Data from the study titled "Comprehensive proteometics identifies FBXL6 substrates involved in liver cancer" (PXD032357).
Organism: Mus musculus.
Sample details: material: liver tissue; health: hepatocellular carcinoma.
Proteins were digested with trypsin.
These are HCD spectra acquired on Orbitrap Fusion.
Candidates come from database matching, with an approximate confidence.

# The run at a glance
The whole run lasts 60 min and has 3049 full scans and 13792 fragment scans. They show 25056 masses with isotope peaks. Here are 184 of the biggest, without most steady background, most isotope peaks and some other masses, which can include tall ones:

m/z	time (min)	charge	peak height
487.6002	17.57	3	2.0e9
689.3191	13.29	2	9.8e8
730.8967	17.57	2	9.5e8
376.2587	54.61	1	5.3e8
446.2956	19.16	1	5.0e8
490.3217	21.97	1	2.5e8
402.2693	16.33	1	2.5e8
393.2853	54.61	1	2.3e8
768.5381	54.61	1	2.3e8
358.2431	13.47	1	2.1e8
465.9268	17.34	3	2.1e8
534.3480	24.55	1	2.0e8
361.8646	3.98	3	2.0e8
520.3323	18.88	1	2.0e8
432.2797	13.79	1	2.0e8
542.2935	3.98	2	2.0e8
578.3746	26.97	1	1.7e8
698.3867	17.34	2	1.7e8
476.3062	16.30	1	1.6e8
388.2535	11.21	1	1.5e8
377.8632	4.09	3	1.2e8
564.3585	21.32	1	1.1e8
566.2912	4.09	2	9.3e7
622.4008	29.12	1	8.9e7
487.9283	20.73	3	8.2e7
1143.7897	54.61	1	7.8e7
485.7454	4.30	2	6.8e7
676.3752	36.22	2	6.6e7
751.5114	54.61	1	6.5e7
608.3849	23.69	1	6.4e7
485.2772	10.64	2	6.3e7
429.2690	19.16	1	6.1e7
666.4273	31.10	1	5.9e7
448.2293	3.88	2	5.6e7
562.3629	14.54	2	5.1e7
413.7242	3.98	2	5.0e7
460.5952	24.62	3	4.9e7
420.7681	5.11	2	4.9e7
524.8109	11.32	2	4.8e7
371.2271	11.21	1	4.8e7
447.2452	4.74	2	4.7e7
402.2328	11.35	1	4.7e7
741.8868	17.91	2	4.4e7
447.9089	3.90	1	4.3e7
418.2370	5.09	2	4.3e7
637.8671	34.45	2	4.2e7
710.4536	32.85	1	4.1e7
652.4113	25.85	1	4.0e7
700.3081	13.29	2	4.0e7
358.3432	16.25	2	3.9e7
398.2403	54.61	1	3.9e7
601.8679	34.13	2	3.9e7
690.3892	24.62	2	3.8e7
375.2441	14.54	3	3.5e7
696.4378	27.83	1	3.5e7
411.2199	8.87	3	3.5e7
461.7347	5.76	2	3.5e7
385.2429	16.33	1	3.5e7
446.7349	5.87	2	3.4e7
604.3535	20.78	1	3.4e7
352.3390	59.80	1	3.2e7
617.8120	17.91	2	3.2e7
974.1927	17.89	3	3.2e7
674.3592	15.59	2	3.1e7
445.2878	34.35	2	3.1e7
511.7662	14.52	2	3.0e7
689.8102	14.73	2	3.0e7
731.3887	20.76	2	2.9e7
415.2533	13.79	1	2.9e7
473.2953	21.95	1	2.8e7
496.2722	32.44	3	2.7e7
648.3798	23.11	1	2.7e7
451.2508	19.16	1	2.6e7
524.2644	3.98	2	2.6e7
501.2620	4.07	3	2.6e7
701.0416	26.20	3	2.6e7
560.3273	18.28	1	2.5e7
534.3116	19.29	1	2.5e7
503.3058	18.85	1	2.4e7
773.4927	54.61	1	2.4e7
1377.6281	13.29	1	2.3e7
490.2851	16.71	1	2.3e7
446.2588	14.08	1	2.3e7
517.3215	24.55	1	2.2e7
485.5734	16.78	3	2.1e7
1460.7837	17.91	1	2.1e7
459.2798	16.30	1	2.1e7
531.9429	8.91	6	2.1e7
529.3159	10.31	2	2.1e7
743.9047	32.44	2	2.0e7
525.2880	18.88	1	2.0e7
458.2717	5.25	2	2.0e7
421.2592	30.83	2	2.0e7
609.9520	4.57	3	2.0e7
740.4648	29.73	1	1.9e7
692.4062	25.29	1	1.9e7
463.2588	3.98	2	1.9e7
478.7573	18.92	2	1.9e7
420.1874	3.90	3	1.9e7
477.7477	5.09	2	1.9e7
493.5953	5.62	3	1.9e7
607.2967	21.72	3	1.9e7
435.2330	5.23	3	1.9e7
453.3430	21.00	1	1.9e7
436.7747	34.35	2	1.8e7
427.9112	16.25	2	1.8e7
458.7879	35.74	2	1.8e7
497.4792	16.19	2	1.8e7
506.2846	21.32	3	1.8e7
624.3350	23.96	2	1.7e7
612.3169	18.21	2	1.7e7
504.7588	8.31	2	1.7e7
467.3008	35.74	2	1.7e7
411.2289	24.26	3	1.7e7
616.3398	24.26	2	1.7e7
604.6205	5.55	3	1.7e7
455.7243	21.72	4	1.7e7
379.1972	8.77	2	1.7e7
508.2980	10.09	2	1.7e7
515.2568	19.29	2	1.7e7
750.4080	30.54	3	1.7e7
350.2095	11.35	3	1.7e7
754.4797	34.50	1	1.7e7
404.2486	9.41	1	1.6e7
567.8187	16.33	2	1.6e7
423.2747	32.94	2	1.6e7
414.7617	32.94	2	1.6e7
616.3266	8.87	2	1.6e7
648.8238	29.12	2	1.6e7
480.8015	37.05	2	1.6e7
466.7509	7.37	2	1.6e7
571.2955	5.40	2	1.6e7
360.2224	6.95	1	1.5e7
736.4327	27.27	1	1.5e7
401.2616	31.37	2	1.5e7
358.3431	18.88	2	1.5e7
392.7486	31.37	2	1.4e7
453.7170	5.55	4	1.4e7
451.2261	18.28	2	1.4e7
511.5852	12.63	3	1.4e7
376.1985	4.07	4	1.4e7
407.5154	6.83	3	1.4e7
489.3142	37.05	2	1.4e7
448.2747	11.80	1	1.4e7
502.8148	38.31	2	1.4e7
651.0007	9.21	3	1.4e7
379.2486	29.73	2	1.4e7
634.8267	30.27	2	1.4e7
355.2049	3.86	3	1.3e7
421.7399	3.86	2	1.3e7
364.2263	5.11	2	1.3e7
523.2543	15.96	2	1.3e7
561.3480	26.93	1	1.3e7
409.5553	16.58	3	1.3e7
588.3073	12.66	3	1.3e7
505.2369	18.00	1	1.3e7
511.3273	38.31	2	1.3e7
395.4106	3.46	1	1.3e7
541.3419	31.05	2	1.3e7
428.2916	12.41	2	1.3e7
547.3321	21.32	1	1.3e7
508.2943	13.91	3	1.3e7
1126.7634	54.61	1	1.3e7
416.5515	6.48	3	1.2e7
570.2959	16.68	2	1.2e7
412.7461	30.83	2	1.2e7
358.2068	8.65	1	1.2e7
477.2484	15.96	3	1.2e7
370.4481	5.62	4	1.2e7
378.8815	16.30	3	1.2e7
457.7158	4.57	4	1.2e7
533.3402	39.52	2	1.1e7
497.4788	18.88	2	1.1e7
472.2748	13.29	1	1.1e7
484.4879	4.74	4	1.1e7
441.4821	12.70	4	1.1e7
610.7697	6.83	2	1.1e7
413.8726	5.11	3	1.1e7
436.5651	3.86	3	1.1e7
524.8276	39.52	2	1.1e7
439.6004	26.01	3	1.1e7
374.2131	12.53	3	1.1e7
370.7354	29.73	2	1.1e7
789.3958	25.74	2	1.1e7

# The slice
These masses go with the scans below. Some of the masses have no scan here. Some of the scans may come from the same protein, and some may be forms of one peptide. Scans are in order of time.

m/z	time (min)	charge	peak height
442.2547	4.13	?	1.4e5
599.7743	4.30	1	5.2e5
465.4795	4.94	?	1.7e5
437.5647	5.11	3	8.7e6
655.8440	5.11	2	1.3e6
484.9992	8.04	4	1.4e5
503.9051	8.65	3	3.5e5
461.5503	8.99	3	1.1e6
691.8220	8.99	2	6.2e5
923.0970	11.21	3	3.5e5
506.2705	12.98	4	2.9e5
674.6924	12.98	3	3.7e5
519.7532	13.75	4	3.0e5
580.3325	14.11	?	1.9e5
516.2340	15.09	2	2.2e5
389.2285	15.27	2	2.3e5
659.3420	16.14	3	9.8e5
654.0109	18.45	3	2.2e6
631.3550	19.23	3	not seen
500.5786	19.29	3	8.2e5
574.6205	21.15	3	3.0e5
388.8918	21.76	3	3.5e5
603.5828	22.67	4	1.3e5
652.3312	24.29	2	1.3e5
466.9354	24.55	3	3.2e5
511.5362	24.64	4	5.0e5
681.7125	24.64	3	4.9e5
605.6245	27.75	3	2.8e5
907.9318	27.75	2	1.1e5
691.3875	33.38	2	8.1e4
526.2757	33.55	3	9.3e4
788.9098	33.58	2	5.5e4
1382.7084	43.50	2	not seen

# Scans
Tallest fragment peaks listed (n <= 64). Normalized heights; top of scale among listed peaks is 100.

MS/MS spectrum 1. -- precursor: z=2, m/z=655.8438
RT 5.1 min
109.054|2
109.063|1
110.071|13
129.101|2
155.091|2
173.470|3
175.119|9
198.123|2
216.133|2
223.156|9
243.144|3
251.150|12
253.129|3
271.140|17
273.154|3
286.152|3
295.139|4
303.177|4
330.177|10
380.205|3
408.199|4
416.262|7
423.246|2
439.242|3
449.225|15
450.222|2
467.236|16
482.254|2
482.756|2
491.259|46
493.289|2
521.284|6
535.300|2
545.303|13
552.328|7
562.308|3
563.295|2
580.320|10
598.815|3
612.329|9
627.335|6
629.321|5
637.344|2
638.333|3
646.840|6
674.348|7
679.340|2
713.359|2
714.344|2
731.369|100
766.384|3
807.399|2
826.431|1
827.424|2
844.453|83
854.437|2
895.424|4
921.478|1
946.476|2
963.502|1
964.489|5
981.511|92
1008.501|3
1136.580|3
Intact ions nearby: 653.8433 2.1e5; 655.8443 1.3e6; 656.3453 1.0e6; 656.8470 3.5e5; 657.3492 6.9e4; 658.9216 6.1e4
Assignments: 731.369 y6 | 981.511 y8 | 844.453 y7 | 491.259 y8++ | 467.236 b3 | 449.225 b3-H2O | 110.071 imm H | 545.303 y4 | 251.150 internal HL | 580.320 b4 | 330.177 b2 | 175.119 y1 | 223.156 internal HL-CO | 612.329 y9++ | 552.328 a4 | 674.348 y5 | 416.262 y3 | 646.840 precursor-H2O++ | 964.489 y8-NH3 | 895.424 b7 | 303.177 y2 | 1136.580 b9 | 286.152 y2-NH3 | 766.384 b6 | 439.242 a3 | 562.308 b4-H2O | 380.205 internal K[GG]H | 714.344 y6-NH3 | 827.424 y7-NH3 | 493.289 internal K[GG]HL | 482.756 y8-H2O++ isotope | 713.359 y6-H2O | 482.254 y8-H2O++ | 563.295 b4-NH3 | 637.344 b5 | 963.502 y8-H2O
Top candidate: SK[GG]HLGEELQR
How sure: secure, 99%
Also possible: none found
From: ATP-binding cassette sub-family C member 4 (Abcc4, E9Q236)

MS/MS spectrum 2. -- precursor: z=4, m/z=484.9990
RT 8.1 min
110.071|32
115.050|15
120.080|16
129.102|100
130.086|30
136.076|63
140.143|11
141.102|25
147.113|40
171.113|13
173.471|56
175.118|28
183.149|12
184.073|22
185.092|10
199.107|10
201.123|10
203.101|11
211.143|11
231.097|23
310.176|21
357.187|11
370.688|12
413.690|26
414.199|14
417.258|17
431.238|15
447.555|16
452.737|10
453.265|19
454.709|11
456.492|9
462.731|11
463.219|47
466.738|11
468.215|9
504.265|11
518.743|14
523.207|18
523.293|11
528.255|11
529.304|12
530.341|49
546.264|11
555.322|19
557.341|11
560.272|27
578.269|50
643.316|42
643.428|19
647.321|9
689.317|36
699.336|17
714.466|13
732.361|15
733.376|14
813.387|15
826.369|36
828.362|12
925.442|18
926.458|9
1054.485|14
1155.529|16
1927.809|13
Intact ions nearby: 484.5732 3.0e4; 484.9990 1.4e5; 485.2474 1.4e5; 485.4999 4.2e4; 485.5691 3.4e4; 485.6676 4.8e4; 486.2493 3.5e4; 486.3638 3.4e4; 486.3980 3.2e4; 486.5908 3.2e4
Assignments: 129.102 y1-H2O | 136.076 imm Y | 578.269 y9++ | 463.219 y7++ | 147.113 y1 | 826.369 y6 | 689.317 y5 | 110.071 imm H | 130.086 y1-NH3 | 560.272 y4 | 413.690 y6++ | 310.176 y2 | 925.442 y7 | 699.336 y10++ | 1155.529 y9 | 518.743 y8-H2O++ | 1054.485 y8 | 454.709 y7-NH3++ | 523.293 b5-NH3 | 199.107 b2-NH3
Top candidate: KSPLNK[GG]TEVHESYYK
How sure: favoured, 80%
Also possible: K[GG]SPLNKTEVHESYYK - outside chance, 20%
Localization is not certain.
From: Peroxisomal acyl-coenzyme A oxidase 1 (Acox1, Q9R0H0)

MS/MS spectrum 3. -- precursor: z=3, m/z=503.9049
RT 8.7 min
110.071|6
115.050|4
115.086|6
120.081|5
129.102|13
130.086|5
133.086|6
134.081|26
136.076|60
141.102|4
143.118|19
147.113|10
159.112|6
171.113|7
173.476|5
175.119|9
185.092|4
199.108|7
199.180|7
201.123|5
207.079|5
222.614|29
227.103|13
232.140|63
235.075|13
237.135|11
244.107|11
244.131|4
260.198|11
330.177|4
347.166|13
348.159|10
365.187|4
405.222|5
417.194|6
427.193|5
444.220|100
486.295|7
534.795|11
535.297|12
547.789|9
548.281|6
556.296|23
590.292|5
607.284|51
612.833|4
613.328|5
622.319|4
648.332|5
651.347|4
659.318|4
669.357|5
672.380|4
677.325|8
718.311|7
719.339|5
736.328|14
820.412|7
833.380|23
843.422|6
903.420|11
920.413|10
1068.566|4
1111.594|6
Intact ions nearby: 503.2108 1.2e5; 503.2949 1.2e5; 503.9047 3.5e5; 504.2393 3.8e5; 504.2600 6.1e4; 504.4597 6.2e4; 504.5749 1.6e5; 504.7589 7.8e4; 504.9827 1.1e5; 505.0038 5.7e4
Assignments: 444.220 y4 | 232.140 y2 | 136.076 imm Y | 607.284 y5 | 222.614 y4++ | 833.380 y7 | 736.328 y6 | 235.075 b2 | 227.103 internal PE | 347.166 y3 | 903.420 b7 | 920.413 y8 | 348.159 b3 | 175.119 y1 | 677.325 b5 | 199.108 internal PE-CO | 718.311 y6-H2O | 417.194 y7++ | 613.328 b5-CH4SO | 207.079 a2 | 427.193 y4-NH3 | 590.292 b4 | 201.123 internal SL | 659.318 b5-H2O | 185.092 internal SP | 330.177 internal K[GG]S
Top candidate: M[Oxidation]SLK[GG]SPEYPDGR
How sure: secure, 99%
Also possible: none found
From: Acetyl-CoA carboxylase 1 (Acaca, Q5SWU9)

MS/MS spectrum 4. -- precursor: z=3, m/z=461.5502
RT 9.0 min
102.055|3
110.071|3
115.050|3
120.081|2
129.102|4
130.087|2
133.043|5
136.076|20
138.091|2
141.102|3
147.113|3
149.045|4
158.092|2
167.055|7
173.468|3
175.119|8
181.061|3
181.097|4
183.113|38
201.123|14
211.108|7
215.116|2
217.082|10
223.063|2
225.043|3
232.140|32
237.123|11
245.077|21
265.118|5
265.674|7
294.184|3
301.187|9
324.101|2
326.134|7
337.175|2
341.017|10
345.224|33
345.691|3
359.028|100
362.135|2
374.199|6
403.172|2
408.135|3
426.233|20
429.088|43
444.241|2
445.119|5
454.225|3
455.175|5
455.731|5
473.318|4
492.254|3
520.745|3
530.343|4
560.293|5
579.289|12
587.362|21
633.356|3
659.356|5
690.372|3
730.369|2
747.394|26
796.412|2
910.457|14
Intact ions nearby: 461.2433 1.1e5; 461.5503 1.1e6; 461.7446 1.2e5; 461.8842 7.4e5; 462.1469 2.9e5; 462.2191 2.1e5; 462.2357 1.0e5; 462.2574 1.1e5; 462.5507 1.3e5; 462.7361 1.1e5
Assignments: 345.224 y3 | 232.140 y2 | 747.394 y5 | 587.362 y4 | 136.076 imm Y | 910.457 y6 | 201.123 a2 | 175.119 y1 | 211.108 b2-H2O | 326.134 b3-H2O | 374.199 y5++ | 455.731 y6++ | 455.175 b4-H2O | 133.043 imm C(cam) | 294.184 y4++ | 102.055 a1 | 158.092 y1-NH3 | 215.116 y2-NH3 | 730.369 y5-NH3
Top candidate: EVDEYC[Carbamidomethyl]K[GG]IGR
How sure: secure, 99%
Also possible: none found
From: Sorbitol dehydrogenase (Sord, Q64442)

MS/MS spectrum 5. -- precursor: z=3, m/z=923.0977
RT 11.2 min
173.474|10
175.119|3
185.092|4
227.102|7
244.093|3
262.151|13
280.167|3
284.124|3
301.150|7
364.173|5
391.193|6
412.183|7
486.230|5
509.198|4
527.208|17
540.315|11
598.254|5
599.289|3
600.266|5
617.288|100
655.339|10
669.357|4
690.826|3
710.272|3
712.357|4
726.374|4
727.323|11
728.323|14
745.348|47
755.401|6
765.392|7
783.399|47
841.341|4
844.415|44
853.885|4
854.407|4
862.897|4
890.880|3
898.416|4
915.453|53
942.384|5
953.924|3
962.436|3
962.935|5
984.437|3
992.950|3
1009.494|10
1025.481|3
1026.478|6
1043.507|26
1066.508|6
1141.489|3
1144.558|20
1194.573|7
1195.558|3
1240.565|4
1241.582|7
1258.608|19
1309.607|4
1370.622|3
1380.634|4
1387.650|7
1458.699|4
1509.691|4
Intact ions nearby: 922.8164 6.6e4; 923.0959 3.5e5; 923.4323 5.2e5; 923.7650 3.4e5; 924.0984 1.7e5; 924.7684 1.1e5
Assignments: 617.288 y5 | 915.453 y8 | 745.348 y6 | 783.399 b7 | 844.415 y7 | 1043.507 y9 | 1144.558 y10 | 1258.608 y11 | 527.208 internal PEGQD | 728.323 y6-NH3 | 262.151 y2 | 540.315 b4 | 655.339 b5 | 1009.494 b9 | 765.392 b7-H2O | 1387.650 y12 | 1241.582 y11-NH3 | 412.183 internal PEGQ | 1194.573 b11 | 301.150 internal TQA | 227.102 internal PE | 1026.478 y9-NH3 | 1066.508 b10 | 755.401 a7 | 391.193 y3 | 486.230 internal K[GG]DGA | 600.266 y5-NH3 | 364.173 y6-H2O++ | 962.935 b18++ isotope | 862.897 b16++ | 712.357 b6 | 853.885 b16-H2O++ | 1509.691 b14 | 1380.634 b13 | 1309.607 b12 | 185.092 b2 | 1370.622 y12-NH3 | 175.119 y1 | 984.437 y18-NH3++ | 280.167 b3-H2O | 962.436 b18++ | 992.950 y18++ | 284.124 internal PEG | 244.093 internal QD | 953.924 b18-NH3++ | 690.826 b13++
Top candidate: PSLK[GG]DGAPEGQDAENTQAVQPEESR
How sure: secure, 99%
Also possible: none found
From: ATP-binding cassette sub-family C member 4 (Abcc4, E9Q236)

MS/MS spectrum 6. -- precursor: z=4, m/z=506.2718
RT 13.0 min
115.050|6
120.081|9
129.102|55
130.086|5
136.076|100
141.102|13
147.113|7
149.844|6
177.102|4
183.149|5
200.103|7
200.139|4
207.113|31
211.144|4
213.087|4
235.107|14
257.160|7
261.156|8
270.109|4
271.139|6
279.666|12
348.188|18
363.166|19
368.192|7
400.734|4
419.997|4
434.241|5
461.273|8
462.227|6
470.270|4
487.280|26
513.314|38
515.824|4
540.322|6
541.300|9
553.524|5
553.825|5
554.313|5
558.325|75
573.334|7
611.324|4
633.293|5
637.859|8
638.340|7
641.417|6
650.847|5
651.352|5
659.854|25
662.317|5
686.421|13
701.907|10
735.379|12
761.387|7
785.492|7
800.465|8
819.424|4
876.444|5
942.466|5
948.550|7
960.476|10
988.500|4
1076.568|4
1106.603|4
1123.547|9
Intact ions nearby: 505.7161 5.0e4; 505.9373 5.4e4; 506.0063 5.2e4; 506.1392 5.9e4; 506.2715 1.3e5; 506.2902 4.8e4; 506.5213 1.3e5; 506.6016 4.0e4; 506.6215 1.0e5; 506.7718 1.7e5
Assignments: 136.076 imm Y | 558.325 y5 | 129.102 y1-H2O | 207.113 a2 | 659.854 y12++ | 363.166 b3 | 348.188 y3 | 235.107 b2 | 686.421 y6 | 279.666 y5++ | 541.300 y5-NH3 | 461.273 y4 | 261.156 y2 | 785.492 y7 | 147.113 y1 | 948.550 y8 | 200.103 internal AQ | 183.149 internal PL-CO | 651.352 y12-H2O++ isotope | 130.086 y1-NH3 | 650.847 y12-H2O++ | 213.087 internal PD | 211.144 internal PL | 470.270 internal QVK[GG] | 611.324 y11++ | 270.109 internal PDG
Top candidate: YAQVK[GG]PDGTYVKPLSNK
How sure: probable, 95%
Also possible: none found
From: Peroxisomal acyl-coenzyme A oxidase 1 (Acox1, Q9R0H0)

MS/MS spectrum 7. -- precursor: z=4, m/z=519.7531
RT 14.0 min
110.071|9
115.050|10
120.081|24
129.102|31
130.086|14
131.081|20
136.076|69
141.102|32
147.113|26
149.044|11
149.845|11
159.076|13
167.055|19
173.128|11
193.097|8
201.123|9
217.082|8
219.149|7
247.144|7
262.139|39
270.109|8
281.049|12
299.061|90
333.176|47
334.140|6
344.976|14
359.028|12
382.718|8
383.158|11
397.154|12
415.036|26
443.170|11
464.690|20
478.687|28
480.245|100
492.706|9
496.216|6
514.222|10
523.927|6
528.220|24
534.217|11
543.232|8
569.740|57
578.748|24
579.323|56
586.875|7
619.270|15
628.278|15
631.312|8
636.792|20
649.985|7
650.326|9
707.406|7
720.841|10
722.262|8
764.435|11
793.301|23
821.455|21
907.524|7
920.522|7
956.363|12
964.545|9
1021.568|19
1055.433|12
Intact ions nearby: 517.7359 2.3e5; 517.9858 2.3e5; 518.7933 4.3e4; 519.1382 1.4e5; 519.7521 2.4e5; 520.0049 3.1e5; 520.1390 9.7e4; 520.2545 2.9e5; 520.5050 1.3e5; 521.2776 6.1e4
Assignments: 480.245 y4 | 136.076 imm Y | 569.740 b10-H2O++ | 333.176 y3 | 262.139 y2 | 129.102 y1-H2O | 478.687 b8++ | 147.113 y1 | 578.748 b10++ | 120.081 imm F | 528.220 b9++ | 793.301 b7 | 821.455 y6 | 131.081 a2 | 1021.568 y8 | 619.270 b11-H2O++ | 628.278 b11++ | 130.086 y1-NH3 | 159.076 b2 | 956.363 b8 | 397.154 b7++ | 1055.433 b9 | 173.128 internal VT-CO | 201.123 internal VT | 110.071 imm H | 270.109 b3-H2O | 217.082 internal SE | 920.522 y7 | 219.149 internal VF-CO | 247.144 internal VF | 496.216 b5 | 334.140 internal FAD
Top candidate: ASEAHC[Carbamidomethyl]HYVTVK[GG]VFADK
How sure: secure, 99%
Also possible: none found
From: Peroxisomal acyl-coenzyme A oxidase 1 (Acox1, Q9R0H0)

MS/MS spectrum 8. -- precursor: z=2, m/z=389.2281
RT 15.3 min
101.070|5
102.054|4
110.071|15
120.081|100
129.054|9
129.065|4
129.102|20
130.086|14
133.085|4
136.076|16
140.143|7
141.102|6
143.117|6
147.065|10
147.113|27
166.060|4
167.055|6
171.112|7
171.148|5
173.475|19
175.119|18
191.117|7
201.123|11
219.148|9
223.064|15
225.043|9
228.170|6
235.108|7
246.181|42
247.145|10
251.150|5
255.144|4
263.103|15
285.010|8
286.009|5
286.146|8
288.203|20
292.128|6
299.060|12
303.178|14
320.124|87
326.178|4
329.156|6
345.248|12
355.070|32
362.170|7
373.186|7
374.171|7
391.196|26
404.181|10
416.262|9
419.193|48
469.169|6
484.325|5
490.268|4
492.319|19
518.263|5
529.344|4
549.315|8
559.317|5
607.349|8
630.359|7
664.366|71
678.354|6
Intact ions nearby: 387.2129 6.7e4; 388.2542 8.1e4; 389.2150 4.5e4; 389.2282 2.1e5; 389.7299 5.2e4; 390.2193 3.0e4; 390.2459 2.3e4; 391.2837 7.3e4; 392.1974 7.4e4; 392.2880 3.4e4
Assignments: 120.081 imm F | 320.124 internal GDF | 664.366 y6 | 419.193 internal GDFV | 246.181 y2 | 147.113 y1 | 129.102 y1-H2O | 492.319 y4 | 130.086 y1-NH3 | 345.248 y3 | 607.349 y5 | 362.170 internal DFV | 171.112 b2 | 228.170 y2-H2O | 143.117 a2
Top candidate: IGDFVVK
How sure: secure, 99%
Also possible: none found
From: Sorbitol dehydrogenase (Sord, Q64442)

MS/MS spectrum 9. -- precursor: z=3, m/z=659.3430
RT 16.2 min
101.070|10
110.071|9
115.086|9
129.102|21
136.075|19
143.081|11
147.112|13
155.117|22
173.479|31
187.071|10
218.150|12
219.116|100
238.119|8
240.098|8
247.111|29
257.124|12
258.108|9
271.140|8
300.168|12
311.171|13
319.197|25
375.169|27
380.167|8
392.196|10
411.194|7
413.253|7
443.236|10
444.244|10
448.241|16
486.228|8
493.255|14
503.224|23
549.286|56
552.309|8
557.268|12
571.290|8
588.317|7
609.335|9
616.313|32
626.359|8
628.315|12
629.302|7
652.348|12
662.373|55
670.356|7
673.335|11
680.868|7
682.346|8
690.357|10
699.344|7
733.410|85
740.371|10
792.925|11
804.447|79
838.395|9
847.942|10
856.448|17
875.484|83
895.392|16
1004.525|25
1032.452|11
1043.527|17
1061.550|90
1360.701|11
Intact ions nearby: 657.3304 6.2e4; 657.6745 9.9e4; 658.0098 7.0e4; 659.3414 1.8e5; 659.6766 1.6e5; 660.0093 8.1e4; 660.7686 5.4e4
Assignments: 219.116 a2 | 1061.550 y11 | 733.410 y7 | 875.484 y9 | 804.447 y8 | 549.286 y5 | 662.373 y6 | 616.313 b5 | 247.111 b2 | 375.169 b3 | 319.197 y3 | 1004.525 y10 | 503.224 b4 | 129.102 y1-H2O | 1043.527 y11-H2O | 856.448 y16-H2O++ | 448.241 y4 | 311.171 b3-CH4SO | 147.112 y1 | 257.124 internal QQ | 300.168 internal GK[GG] | 218.150 y2 | 652.348 y12++ | 1360.701 y13 | 673.335 b6 | 143.081 internal AA | 187.071 internal GE | 101.070 imm Q | 609.335 b6-CH4SO | 258.108 internal GEA | 115.086 internal AA-CO | 486.228 internal GK[GG]GE | 240.098 internal GEA-H2O | 413.253 internal LGK[GG] | 588.317 a5
Top candidate: M[Oxidation]VQQLGK[GG]GEAAALTETAK
How sure: secure, 99%
Also possible: none found
From: ATP-binding cassette sub-family C member 4 (Abcc4, E9Q236)

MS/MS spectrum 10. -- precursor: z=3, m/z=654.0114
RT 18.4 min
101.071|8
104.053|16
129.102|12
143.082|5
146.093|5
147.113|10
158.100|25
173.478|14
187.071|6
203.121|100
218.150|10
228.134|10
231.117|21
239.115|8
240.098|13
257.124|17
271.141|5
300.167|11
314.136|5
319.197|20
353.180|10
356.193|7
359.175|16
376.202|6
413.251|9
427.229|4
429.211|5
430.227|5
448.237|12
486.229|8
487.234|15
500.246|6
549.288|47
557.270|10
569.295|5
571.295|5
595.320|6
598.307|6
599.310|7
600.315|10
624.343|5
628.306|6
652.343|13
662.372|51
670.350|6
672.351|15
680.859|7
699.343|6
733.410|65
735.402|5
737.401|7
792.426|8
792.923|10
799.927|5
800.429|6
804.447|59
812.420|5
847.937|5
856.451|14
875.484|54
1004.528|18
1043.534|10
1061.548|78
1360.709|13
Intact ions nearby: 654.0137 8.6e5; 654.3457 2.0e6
Against scan 9, the neutral mass is about 15.99 Da lighter. Recurring here: scan 9's y6, y7, y8, y9, y10, y11, y12++ and y13. Shifted by that mass: scan 9's b2 to 231.117, b3 to 359.175, b4 to 487.234, b5 to 600.315.
Assignments: 203.121 a2 | 1061.548 y11 | 733.410 y7 | 804.447 y8 | 875.484 y9 | 662.372 y6 | 549.288 y5 | 231.117 b2 | 319.197 y3 | 1004.528 y10 | 257.124 internal QQ | 359.175 b3 | 104.053 imm M | 487.234 b4 | 672.351 y13-NH3++ | 856.451 y16-H2O++ | 652.343 y12++ | 1360.709 y13 | 448.237 y4 | 129.102 y1-H2O | 300.167 internal GK[GG] | 792.923 y15-NH3++ | 218.150 y2 | 147.113 y1 | 600.315 b5 | 1043.534 y11-H2O | 228.134 internal VQ | 413.251 internal LGK[GG] | 792.426 y15-H2O++ | 101.071 imm Q | 486.229 internal GK[GG]GE | 680.859 y13++ | 737.401 y14++ | 356.193 internal VQQ | 187.071 internal GE | 500.246 internal K[GG]GEA | 143.082 internal AA | 430.227 y4-H2O | 812.420 b15-H2O++ | 429.211 internal K[GG]GE | 427.229 internal QQLG
Top candidate: MVQQLGK[GG]GEAAALTETAK
How sure: secure, 99%
Also possible: none found
From: ATP-binding cassette sub-family C member 4 (Abcc4, E9Q236)

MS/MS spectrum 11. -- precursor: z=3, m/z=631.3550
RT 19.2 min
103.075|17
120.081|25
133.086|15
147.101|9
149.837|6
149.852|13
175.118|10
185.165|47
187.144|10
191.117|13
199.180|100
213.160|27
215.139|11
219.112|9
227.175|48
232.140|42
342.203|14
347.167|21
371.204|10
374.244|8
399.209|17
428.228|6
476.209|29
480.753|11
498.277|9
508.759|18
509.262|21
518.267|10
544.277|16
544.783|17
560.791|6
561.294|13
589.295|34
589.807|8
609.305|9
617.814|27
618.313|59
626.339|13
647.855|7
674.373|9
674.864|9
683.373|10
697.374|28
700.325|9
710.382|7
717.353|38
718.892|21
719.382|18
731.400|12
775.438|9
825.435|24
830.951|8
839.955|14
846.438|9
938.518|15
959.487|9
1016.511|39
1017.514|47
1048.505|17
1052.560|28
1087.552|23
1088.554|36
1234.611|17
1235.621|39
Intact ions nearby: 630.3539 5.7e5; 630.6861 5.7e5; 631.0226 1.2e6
Assignments: 185.165 a2 | 1052.560 y9 | 697.374 y6 | 213.160 b2 | 825.435 y7 | 718.892 y12++ | 399.209 y3 | 938.518 y8 | 342.203 b3 | 839.955 y14++ | 626.339 y5 | 683.373 y11++ | 175.118 y1 | 518.267 y9-NH3++ | 674.373 y11-H2O++ | 609.305 y5-NH3 | 674.864 y11-NH3++ | 498.277 y4 | 775.438 y13++ | 830.951 y14-H2O++ | 647.855 y10++ | 710.382 y12-NH3++ | 428.228 internal AK[GG]N
Top candidate: LVEIAAK[GG]NLQAQVSHR via the M+1 peak
How sure: secure, 99%
Also possible: none found
From: Peroxisomal acyl-coenzyme A oxidase 1 (Acox1, Q9R0H0)

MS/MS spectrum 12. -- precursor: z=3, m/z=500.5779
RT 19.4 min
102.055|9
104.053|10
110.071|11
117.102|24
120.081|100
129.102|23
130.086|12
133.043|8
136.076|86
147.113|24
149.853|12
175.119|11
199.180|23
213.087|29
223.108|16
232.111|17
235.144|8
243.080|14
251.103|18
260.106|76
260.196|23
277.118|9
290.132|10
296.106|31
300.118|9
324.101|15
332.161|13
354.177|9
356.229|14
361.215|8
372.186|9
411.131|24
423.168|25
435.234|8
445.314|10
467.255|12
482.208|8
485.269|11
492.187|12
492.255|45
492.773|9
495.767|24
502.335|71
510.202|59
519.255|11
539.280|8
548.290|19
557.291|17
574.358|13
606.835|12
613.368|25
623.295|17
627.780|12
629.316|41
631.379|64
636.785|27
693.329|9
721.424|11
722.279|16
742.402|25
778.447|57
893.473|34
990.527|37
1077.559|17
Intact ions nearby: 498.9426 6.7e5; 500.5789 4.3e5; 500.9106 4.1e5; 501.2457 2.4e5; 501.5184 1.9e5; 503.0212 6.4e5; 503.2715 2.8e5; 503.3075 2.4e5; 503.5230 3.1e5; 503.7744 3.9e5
Assignments: 120.081 imm F | 136.076 imm Y | 260.106 b2 | 502.335 y3 | 631.379 y4 | 510.202 b4 | 778.447 y5 | 990.527 y7 | 893.473 y6 | 296.106 internal C[Carbamidomethyl]Y-CO | 213.087 internal PD | 423.168 b3 | 613.368 y4-H2O | 147.113 y1 | 495.767 y7++ | 411.131 internal C[Carbamidomethyl]YS | 129.102 y1-H2O | 260.196 y2 | 251.103 internal YS | 232.111 a2 | 1077.559 y8 | 223.108 internal YS-CO | 722.279 b6 | 324.101 internal C[Carbamidomethyl]Y | 356.229 internal K[GG]L | 130.086 y1-NH3 | 492.187 b4-H2O | 485.269 internal EK[GG]L | 519.255 internal FEK[GG] | 354.177 internal EK[GG]-H2O | 102.055 imm E | 372.186 internal EK[GG] | 277.118 internal FE | 300.118 internal SPD | 133.043 imm C(cam) | 539.280 y8++ | 482.208 a4
Top candidate: VC[Carbamidomethyl]YSPDFEK[GG]LK
How sure: secure, 99%
Also possible: none found
From: Glutathione S-transferase Mu 4 (Gstm4, Q8R5I6)

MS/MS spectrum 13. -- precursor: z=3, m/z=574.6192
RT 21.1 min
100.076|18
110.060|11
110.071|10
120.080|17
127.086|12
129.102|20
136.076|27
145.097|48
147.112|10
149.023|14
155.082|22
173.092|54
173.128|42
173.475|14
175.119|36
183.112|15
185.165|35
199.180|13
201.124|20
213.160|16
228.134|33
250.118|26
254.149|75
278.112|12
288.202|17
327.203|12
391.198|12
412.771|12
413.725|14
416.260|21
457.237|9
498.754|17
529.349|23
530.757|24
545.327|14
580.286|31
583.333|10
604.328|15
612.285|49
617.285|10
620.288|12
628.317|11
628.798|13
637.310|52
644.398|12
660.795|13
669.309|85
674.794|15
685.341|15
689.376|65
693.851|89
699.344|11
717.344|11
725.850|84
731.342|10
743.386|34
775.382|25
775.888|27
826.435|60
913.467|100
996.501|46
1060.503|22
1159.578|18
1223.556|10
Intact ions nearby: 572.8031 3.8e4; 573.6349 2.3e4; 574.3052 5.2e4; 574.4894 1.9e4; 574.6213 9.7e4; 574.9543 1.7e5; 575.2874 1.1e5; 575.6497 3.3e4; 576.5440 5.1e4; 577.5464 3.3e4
Assignments: 913.467 y7 | 693.851 y11-CH4SO++ | 669.309 y10++ | 725.850 y11++ | 254.149 b3-H2O | 689.376 y5 | 826.435 y6 | 173.092 b2 | 637.310 y10-CH4SO++ | 612.285 y9++ | 145.097 a2 | 996.501 y8-CH4SO | 173.128 internal TV-CO | 175.119 y1 | 185.165 internal VL-CO | 743.386 y12-CH4SO++ | 228.134 internal LN | 580.286 y9-CH4SO++ | 136.076 imm Y | 775.888 y12++ isotope | 250.118 internal NY-CO | 775.382 y12++ | 530.757 y8++ | 529.349 y4 | 155.082 b2-H2O | 1060.503 y8 | 416.260 y3 | 201.124 internal TV | 288.202 y2 | 498.754 y8-CH4SO++ | 213.160 internal VL | 183.112 internal TV-H2O | 413.725 y6++ | 660.795 y10-NH3++ | 278.112 internal NY | 327.203 internal VLN | 391.198 internal LNY | 717.344 y11-NH3++ | 110.071 imm H | 1223.556 y9 | 457.237 y7++
Top candidate: ATVLNYM[Oxidation]SHC[Carbamidomethyl]IQIR
How sure: secure, 99%
Also possible: none found
From: Pregnancy zone protein (Pzp, Q61838)

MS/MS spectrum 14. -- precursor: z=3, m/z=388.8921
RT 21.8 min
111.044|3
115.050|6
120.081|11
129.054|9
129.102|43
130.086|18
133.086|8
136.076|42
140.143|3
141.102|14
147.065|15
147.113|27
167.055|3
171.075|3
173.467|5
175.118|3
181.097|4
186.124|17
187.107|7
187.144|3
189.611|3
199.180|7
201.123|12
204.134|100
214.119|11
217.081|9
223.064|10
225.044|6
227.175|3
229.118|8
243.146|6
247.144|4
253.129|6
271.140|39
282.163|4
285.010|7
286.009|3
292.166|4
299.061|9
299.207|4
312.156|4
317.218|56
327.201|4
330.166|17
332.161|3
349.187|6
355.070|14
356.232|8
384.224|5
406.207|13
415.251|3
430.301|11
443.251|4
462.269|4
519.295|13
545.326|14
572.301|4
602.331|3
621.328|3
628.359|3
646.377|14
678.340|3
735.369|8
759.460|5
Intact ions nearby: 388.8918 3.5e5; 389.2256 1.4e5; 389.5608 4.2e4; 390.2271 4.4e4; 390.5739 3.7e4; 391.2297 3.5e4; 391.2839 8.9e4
Assignments: 204.134 y2 | 317.218 y3 | 129.102 y1-H2O | 136.076 imm Y | 147.113 y1 | 130.086 y1-NH3 | 186.124 y2-H2O | 330.166 internal ITD | 646.377 y6 | 545.326 y5 | 406.207 b2 | 519.295 b3 | 201.123 internal DI-CO | 430.301 y4 | 217.081 internal TD | 735.369 b5 | 356.232 internal K[GG]I | 229.118 internal DI | 187.107 y2-NH3 | 199.180 internal II-CO | 759.460 y7 | 312.156 internal ITD-H2O | 299.207 y3-H2O | 443.251 internal ITDI | 572.301 internal K[GG]ITD | 628.359 y6-H2O | 227.175 internal II | 602.331 b4-H2O
Top candidate: YK[GG]ITDIIGK
How sure: secure, 99%
Also possible: none found
From: Acetyl-CoA carboxylase 1 (Acaca, Q5SWU9)

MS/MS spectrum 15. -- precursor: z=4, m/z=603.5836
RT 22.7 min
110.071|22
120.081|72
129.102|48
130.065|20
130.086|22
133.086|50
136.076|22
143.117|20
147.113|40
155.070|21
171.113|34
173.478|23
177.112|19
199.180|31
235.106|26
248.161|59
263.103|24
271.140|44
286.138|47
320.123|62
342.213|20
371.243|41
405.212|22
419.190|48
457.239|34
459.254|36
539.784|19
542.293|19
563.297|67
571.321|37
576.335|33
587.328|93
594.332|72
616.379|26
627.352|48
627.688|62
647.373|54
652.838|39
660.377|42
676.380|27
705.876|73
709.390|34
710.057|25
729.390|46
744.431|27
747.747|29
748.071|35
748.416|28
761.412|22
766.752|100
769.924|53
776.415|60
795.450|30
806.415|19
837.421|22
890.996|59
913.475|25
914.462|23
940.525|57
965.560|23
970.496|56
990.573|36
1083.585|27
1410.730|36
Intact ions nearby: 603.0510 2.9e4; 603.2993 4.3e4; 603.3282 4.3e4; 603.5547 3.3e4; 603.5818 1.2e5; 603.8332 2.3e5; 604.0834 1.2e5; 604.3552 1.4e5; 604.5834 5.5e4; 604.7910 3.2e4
Assignments: 766.752 y21+++ | 705.876 y14++ | 594.332 y16+++ | 120.081 imm F | 627.688 y17+++ isotope | 320.123 internal GDF | 776.415 y8 | 248.161 y2 | 890.996 y16++ | 940.525 y17++ | 970.496 y10 | 647.373 y7 | 769.924 y15++ | 627.352 y17+++ | 419.190 internal GDFV | 129.102 y1-H2O | 286.138 b3 | 660.377 y18+++ | 371.243 internal K[GG]K | 147.113 y1 | 1410.730 y14 | 709.390 y19+++ | 457.239 y9++ | 171.113 b2 | 576.335 y6 | 747.747 y20+++ | 1083.585 y11 | 235.106 internal DF-CO | 913.475 y9 | 263.103 internal DF | 130.086 y1-NH3 | 761.412 y15-NH3++ | 110.071 imm H | 143.117 a2 | 342.213 internal VK[GG] | 542.293 y11++
Top candidate: IGDFVVK[GG]KPMVLGHEAAGTVTK
How sure: probable, 85%
Also possible: IGDFVVKK[GG]PMVLGHEAAGTVTK - outside chance, 10%
Localization is not certain.
From: Sorbitol dehydrogenase (Sord, Q64442)

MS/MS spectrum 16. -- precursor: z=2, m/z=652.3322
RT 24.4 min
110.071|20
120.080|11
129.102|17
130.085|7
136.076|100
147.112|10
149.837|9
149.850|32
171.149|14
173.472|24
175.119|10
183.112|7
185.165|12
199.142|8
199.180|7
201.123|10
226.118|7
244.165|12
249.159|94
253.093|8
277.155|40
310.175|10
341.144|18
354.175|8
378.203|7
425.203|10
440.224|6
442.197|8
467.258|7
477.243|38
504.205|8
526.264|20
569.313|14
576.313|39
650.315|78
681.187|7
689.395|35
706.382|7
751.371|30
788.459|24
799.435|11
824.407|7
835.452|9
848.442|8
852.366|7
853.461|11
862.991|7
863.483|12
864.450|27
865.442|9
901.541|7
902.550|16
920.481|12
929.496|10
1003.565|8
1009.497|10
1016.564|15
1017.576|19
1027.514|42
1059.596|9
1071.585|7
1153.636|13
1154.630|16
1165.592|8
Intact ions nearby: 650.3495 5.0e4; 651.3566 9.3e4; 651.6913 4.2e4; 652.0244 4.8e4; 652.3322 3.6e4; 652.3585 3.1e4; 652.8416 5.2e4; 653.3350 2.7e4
Assignments: 136.076 imm Y | 249.159 a2 | 650.315 y5 | 1027.514 y8 | 277.155 b2 | 751.371 y6 | 864.450 y7 | 341.144 internal PQD | 129.102 y1-H2O | 1009.497 y8-H2O | 147.112 y1 | 425.203 y3 | 310.175 y2 | 442.197 internal TPQD | 378.203 internal YLT | 226.118 internal PQ | 130.085 y1-NH3 | 440.224 b3
Top candidate: YLYLTPQDYK
How sure: secure, 99%
Also possible: none found
From: Acetyl-CoA carboxylase 1 (Acaca, Q5SWU9)

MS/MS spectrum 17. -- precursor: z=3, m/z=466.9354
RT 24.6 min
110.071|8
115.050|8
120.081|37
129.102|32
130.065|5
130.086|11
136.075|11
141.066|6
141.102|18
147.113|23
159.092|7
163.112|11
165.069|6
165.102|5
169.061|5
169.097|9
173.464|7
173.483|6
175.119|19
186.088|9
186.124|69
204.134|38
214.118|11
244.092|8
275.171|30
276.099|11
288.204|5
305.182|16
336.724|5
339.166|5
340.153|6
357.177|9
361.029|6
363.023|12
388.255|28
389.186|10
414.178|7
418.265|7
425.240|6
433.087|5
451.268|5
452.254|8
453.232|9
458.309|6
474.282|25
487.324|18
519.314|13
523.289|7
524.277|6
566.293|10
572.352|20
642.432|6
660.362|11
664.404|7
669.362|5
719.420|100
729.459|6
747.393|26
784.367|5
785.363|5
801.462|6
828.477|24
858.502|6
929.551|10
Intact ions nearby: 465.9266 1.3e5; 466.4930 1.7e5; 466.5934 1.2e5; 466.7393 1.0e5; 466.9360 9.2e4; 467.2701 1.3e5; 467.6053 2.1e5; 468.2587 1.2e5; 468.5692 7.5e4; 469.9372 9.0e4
Assignments: 186.124 y2-H2O | 204.134 y2 | 129.102 y1-H2O | 275.171 y3 | 388.255 y4 | 147.113 y1 | 487.324 y5 | 130.086 y1-NH3 | 357.177 b3 | 453.232 b4-NH3 | 244.092 b2 | 452.254 b4-H2O | 523.289 b5-H2O | 340.153 b3-NH3 | 729.459 y6 | 858.502 y7 | 339.166 b3-H2O
Top candidate: QDLLAEK[GG]VLAGK
How sure: secure, 99%
Also possible: none found
From: Guanine nucleotide-binding protein G(s) subunit alpha isoforms XLas (Gnas, Q6R0H7)

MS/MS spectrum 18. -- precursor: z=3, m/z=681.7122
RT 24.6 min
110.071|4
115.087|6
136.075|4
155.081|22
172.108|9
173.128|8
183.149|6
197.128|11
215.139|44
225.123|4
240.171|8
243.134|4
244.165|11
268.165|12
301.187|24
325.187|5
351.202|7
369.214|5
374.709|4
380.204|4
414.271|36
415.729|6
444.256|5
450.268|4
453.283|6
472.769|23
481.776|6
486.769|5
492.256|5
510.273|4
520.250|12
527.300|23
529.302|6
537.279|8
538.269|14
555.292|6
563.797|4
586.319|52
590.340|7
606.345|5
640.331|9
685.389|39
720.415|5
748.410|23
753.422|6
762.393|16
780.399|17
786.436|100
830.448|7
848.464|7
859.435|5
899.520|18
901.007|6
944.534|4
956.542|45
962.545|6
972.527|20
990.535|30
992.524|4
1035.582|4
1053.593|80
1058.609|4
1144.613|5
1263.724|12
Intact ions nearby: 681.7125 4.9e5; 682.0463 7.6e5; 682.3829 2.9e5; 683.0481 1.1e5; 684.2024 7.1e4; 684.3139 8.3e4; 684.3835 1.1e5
Assignments: 786.436 y8 | 1053.593 y11 | 586.319 y6 | 956.542 y10 | 215.139 a2 | 685.389 y7 | 414.271 y4 | 990.535 b8 | 301.187 y3 | 527.300 y11++ | 155.081 internal PG | 972.527 b8-H2O | 899.520 y9 | 780.399 b6 | 762.393 b6-H2O | 538.269 internal GTHK[GG] | 268.165 internal LPG | 520.250 b5-H2O | 1263.724 y13 | 244.165 y2 | 590.340 internal HK[GG]PL | 453.283 internal K[GG]PL | 901.007 y17++ | 529.302 y5 | 962.545 a8 | 1144.613 b10 | 486.769 b8-H2O++ | 369.214 internal PGIT | 859.435 b7-H2O | 1035.582 y11-H2O | 380.204 internal HK[GG] | 450.268 y9++ | 225.123 b2-H2O | 243.134 b2 | 110.071 imm H
Top candidate: EIGTHK[GG]PLPGITVGDIGPK
How sure: secure, 99%
Also possible: none found
From: Peroxisomal acyl-coenzyme A oxidase 1 (Acox1, Q9R0H0)

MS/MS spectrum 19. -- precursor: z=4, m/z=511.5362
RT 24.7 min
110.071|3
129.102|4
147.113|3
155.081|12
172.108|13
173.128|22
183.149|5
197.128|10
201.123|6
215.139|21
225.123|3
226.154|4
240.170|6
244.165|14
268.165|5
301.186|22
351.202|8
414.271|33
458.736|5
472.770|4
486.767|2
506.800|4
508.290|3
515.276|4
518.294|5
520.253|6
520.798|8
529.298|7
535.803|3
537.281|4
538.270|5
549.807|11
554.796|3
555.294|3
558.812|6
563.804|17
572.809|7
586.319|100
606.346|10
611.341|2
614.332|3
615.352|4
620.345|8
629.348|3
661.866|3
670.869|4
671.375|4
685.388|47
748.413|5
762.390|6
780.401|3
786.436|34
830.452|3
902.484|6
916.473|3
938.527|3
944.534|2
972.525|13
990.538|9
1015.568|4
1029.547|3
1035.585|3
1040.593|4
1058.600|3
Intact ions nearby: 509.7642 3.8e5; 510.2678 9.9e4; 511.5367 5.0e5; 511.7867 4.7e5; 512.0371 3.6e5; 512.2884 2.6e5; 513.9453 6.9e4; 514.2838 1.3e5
The same neutral mass as scan 18, at another charge and at about the same time. Recurring here: that scan's b8, y2, y3, y4, y5, y6, y7 and y8.
Assignments: 586.319 y6 | 685.388 y7 | 786.436 y8 | 414.271 y4 | 301.186 y3 | 173.128 internal TV-CO | 215.139 a2 | 563.804 b10-H2O++ | 244.165 y2 | 972.525 b8-H2O | 155.081 internal PG | 990.538 b8 | 620.345 b11-H2O++ | 529.298 y5 | 572.809 b10++ | 520.253 b5-H2O | 201.123 internal TV | 762.390 b6-H2O | 268.165 internal LPG | 518.294 y11-H2O++ | 538.270 internal GTHK[GG] | 671.375 b12-H2O++ isotope | 670.869 b12-H2O++ | 129.102 y1-H2O | 226.154 y2-H2O | 1035.585 y11-H2O | 629.348 b11++ | 780.401 b6 | 147.113 y1 | 225.123 b2-H2O | 938.527 y10-H2O | 110.071 imm H | 486.767 b8-H2O++
Top candidate: EIGTHK[GG]PLPGITVGDIGPK
How sure: secure, 99%
Also possible: none found
From: Peroxisomal acyl-coenzyme A oxidase 1 (Acox1, Q9R0H0)

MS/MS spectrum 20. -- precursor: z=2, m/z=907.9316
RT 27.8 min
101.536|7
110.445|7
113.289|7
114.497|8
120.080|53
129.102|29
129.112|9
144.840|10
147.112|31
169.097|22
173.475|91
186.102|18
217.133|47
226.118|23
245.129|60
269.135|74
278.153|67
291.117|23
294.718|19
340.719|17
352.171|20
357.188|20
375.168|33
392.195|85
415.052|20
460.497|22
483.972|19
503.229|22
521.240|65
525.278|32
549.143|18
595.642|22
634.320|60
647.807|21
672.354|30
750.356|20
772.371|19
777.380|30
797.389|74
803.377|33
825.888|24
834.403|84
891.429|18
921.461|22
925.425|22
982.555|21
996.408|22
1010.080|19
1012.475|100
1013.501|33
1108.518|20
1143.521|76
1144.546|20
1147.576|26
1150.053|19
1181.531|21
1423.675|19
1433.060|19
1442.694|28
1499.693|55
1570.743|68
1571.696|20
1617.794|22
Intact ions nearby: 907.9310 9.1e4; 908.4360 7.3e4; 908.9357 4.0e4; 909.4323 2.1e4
Assignments: 1012.475 y8 | 392.195 y3 | 834.403 y14++ | 1143.521 y9 | 797.389 y6 | 1570.743 y13 | 278.153 y2 | 521.240 y4 | 245.129 b2 | 634.320 y5 | 1499.693 y12 | 120.080 imm F | 217.133 a2 | 803.377 b7 | 375.168 y3-NH3 | 525.278 internal PAGGK[GG] | 147.112 y1 | 672.354 b6 | 129.102 y1-H2O | 1442.694 y11 | 825.888 b14-H2O++ | 226.118 internal PAG | 169.097 internal PA | 503.229 y4-H2O | 647.807 b11++ | 1181.531 b10 | 357.188 internal GGK[GG] | 750.356 y12++ | 1423.675 b12
Top candidate: FPAGGK[GG]MSQYLENMK
How sure: secure, 99%
Also possible: none found
From: NADH-cytochrome b5 reductase 3 (Cyb5r3, Q9DCN2)

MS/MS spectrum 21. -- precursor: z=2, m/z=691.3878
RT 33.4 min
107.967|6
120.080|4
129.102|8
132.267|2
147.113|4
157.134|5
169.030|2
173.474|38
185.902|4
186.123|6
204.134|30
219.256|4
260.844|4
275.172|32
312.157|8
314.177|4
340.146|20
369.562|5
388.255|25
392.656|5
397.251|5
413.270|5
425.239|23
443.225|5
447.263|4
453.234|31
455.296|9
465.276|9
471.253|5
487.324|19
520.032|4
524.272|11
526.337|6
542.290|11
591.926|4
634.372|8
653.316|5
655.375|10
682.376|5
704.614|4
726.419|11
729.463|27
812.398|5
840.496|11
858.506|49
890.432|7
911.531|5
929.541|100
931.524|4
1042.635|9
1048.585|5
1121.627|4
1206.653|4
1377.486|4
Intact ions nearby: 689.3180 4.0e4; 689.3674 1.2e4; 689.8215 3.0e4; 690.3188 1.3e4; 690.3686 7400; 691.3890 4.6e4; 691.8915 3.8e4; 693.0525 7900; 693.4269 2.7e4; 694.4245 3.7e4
Compared with scan 17, the neutral mass is about 17.02 Da lighter. The peaks in common include scan 17's y1, y2, y3, y4, y5, y6 and y7.
Assignments: 929.541 y8 | 858.506 y7 | 275.172 y3 | 453.234 b4 | 204.134 y2 | 729.463 y6 | 388.255 y4 | 425.239 a4 | 487.324 y5 | 524.272 b5 | 840.496 y7-H2O | 542.290 internal AEK[GG]V | 455.296 internal K[GG]VL | 1042.635 y9 | 465.276 y8++ | 312.157 a3 | 129.102 y1-H2O | 186.123 y2-H2O | 526.337 internal K[GG]VLA | 443.225 internal AEK[GG] | 911.531 y8-H2O | 653.316 b6 | 147.113 y1
Top candidate: [Gln->pyro-Glu]-QDLLAEK[GG]VLAGK
How sure: secure, 99%
Also possible: none found
From: Guanine nucleotide-binding protein G(s) subunit alpha isoforms XLas (Gnas, Q6R0H7)

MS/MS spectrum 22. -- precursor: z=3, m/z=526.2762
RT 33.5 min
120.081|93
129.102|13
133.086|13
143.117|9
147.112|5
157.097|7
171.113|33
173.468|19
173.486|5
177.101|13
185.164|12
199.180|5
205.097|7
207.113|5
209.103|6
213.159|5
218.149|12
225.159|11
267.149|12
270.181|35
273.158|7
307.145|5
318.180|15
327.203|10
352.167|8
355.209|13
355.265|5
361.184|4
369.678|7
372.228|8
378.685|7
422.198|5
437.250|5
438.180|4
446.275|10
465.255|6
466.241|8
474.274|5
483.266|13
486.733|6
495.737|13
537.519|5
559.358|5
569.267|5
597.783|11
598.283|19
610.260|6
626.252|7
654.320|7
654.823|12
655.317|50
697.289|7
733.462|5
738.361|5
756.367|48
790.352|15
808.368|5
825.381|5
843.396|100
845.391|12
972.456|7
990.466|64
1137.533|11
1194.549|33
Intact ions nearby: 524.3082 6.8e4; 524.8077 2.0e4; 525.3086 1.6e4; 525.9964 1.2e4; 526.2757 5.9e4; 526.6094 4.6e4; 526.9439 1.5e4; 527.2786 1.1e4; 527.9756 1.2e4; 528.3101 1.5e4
Assignments: 843.396 y8 | 120.081 imm F | 990.466 y9 | 655.317 y6 | 756.367 y7 | 270.181 b3 | 171.113 b2 | 1194.549 y11 | 598.283 y5 | 318.180 internal LGF | 129.102 y1-H2O | 483.266 y4 | 177.101 internal GF-CO | 495.737 y9++ | 355.209 y3 | 185.164 internal VL-CO | 218.149 y2 | 597.783 y11++ | 1137.533 y10 | 327.203 internal GVLG | 143.117 a2 | 352.167 internal GFF | 466.241 y4-NH3 | 369.678 y7-H2O++ | 972.456 y9-H2O | 654.320 y12++ | 157.097 internal GV | 378.685 y7++ | 205.097 internal GF | 209.103 internal HA | 465.255 y4-H2O | 486.733 y9-H2O++ | 825.381 y8-H2O | 213.159 internal VL | 738.361 y7-H2O | 147.112 y1 | 569.267 y10++ | 422.198 y8++
Top candidate: LGVLGFFSTGDQHAK
How sure: secure, 99%
Also possible: none found
From: Pyrethroid hydrolase Ces2e (Ces2e, Q8BK48)

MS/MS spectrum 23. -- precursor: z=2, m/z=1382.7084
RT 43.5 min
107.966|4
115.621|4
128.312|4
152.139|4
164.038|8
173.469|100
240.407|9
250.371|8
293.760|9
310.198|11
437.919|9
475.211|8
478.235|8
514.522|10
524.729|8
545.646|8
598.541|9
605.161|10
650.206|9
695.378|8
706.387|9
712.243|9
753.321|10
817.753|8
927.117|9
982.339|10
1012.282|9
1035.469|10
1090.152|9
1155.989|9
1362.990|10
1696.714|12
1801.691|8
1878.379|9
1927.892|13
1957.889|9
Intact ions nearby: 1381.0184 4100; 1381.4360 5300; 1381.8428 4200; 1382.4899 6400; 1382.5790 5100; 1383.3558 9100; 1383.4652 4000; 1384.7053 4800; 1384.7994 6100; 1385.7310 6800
Assignments: nothing assigned
Top candidate: unknown

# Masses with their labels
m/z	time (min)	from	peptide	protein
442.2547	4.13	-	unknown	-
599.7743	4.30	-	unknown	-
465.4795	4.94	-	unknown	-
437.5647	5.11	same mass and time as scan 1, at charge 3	SK[GG]HLGEELQR	Abcc4
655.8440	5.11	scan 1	SK[GG]HLGEELQR	Abcc4
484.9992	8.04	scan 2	KSPLNK[GG]TEVHESYYK (site uncertain)	Acox1
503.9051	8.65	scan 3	M[Oxidation]SLK[GG]SPEYPDGR	Acaca
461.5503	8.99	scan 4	EVDEYC[Carbamidomethyl]K[GG]IGR	Sord
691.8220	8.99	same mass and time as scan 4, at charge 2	EVDEYC[Carbamidomethyl]K[GG]IGR	Sord
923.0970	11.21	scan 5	PSLK[GG]DGAPEGQDAENTQAVQPEESR	Abcc4
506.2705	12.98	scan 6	YAQVK[GG]PDGTYVKPLSNK	Acox1
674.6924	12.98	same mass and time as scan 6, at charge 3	YAQVK[GG]PDGTYVKPLSNK	Acox1
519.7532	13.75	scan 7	ASEAHC[Carbamidomethyl]HYVTVK[GG]VFADK	Acox1
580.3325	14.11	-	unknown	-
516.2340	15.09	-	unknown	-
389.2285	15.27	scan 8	IGDFVVK	Sord
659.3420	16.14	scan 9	M[Oxidation]VQQLGK[GG]GEAAALTETAK	Abcc4
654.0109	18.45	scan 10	MVQQLGK[GG]GEAAALTETAK	Abcc4
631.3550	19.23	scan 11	LVEIAAK[GG]NLQAQVSHR via the M+1 peak	Acox1
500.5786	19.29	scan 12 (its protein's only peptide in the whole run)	VC[Carbamidomethyl]YSPDFEK[GG]LK	Gstm4 (rests on one peptide)
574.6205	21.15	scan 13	ATVLNYM[Oxidation]SHC[Carbamidomethyl]IQIR	Pzp
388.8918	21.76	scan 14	YK[GG]ITDIIGK	Acaca
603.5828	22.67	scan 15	IGDFVVK[GG]KPMVLGHEAAGTVTK (site uncertain)	Sord
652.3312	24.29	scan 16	YLYLTPQDYK	Acaca
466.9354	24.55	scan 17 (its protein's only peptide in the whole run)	QDLLAEK[GG]VLAGK	Gnas (rests on one peptide)
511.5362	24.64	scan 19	EIGTHK[GG]PLPGITVGDIGPK	Acox1
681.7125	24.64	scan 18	EIGTHK[GG]PLPGITVGDIGPK	Acox1
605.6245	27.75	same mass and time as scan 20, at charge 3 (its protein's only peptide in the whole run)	FPAGGK[GG]MSQYLENMK	Cyb5r3 (rests on one peptide)
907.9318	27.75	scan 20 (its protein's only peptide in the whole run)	FPAGGK[GG]MSQYLENMK	Cyb5r3 (rests on one peptide)
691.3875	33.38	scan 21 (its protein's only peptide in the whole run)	[Gln->pyro-Glu]-QDLLAEK[GG]VLAGK	Gnas (rests on one peptide)
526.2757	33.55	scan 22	LGVLGFFSTGDQHAK	Ces2e
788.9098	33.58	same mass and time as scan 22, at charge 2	LGVLGFFSTGDQHAK	Ces2e
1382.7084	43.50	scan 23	unknown	-

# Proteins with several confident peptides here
- Scans 1, 5, 9 and 10: 3 peptides of ATP-binding cassette sub-family C member 4 (Abcc4, E9Q236). These scans cover residues 53-62, 667-691 and 1272-1289 of its 1325 residues.
- Scans 2, 6, 7, 11, 18 and 19: 5 peptides of Peroxisomal acyl-coenzyme A oxidase 1 (Acox1, Q9R0H0). These scans cover residues 211-229, 256-272, 494-509, 526-542 and 638-652 of its 661 residues.
- Scans 3, 14 and 16: 3 peptides of Acetyl-CoA carboxylase 1 (Acaca, Q5SWU9). These scans cover residues 1663-1674, 1749-1758 and 1779-1787 of its 2345 residues.
- Scans 4, 8 and 15: 3 peptides of Sorbitol dehydrogenase (Sord, Q64442). These scans cover residues 57-78 and 101-110 of its 357 residues.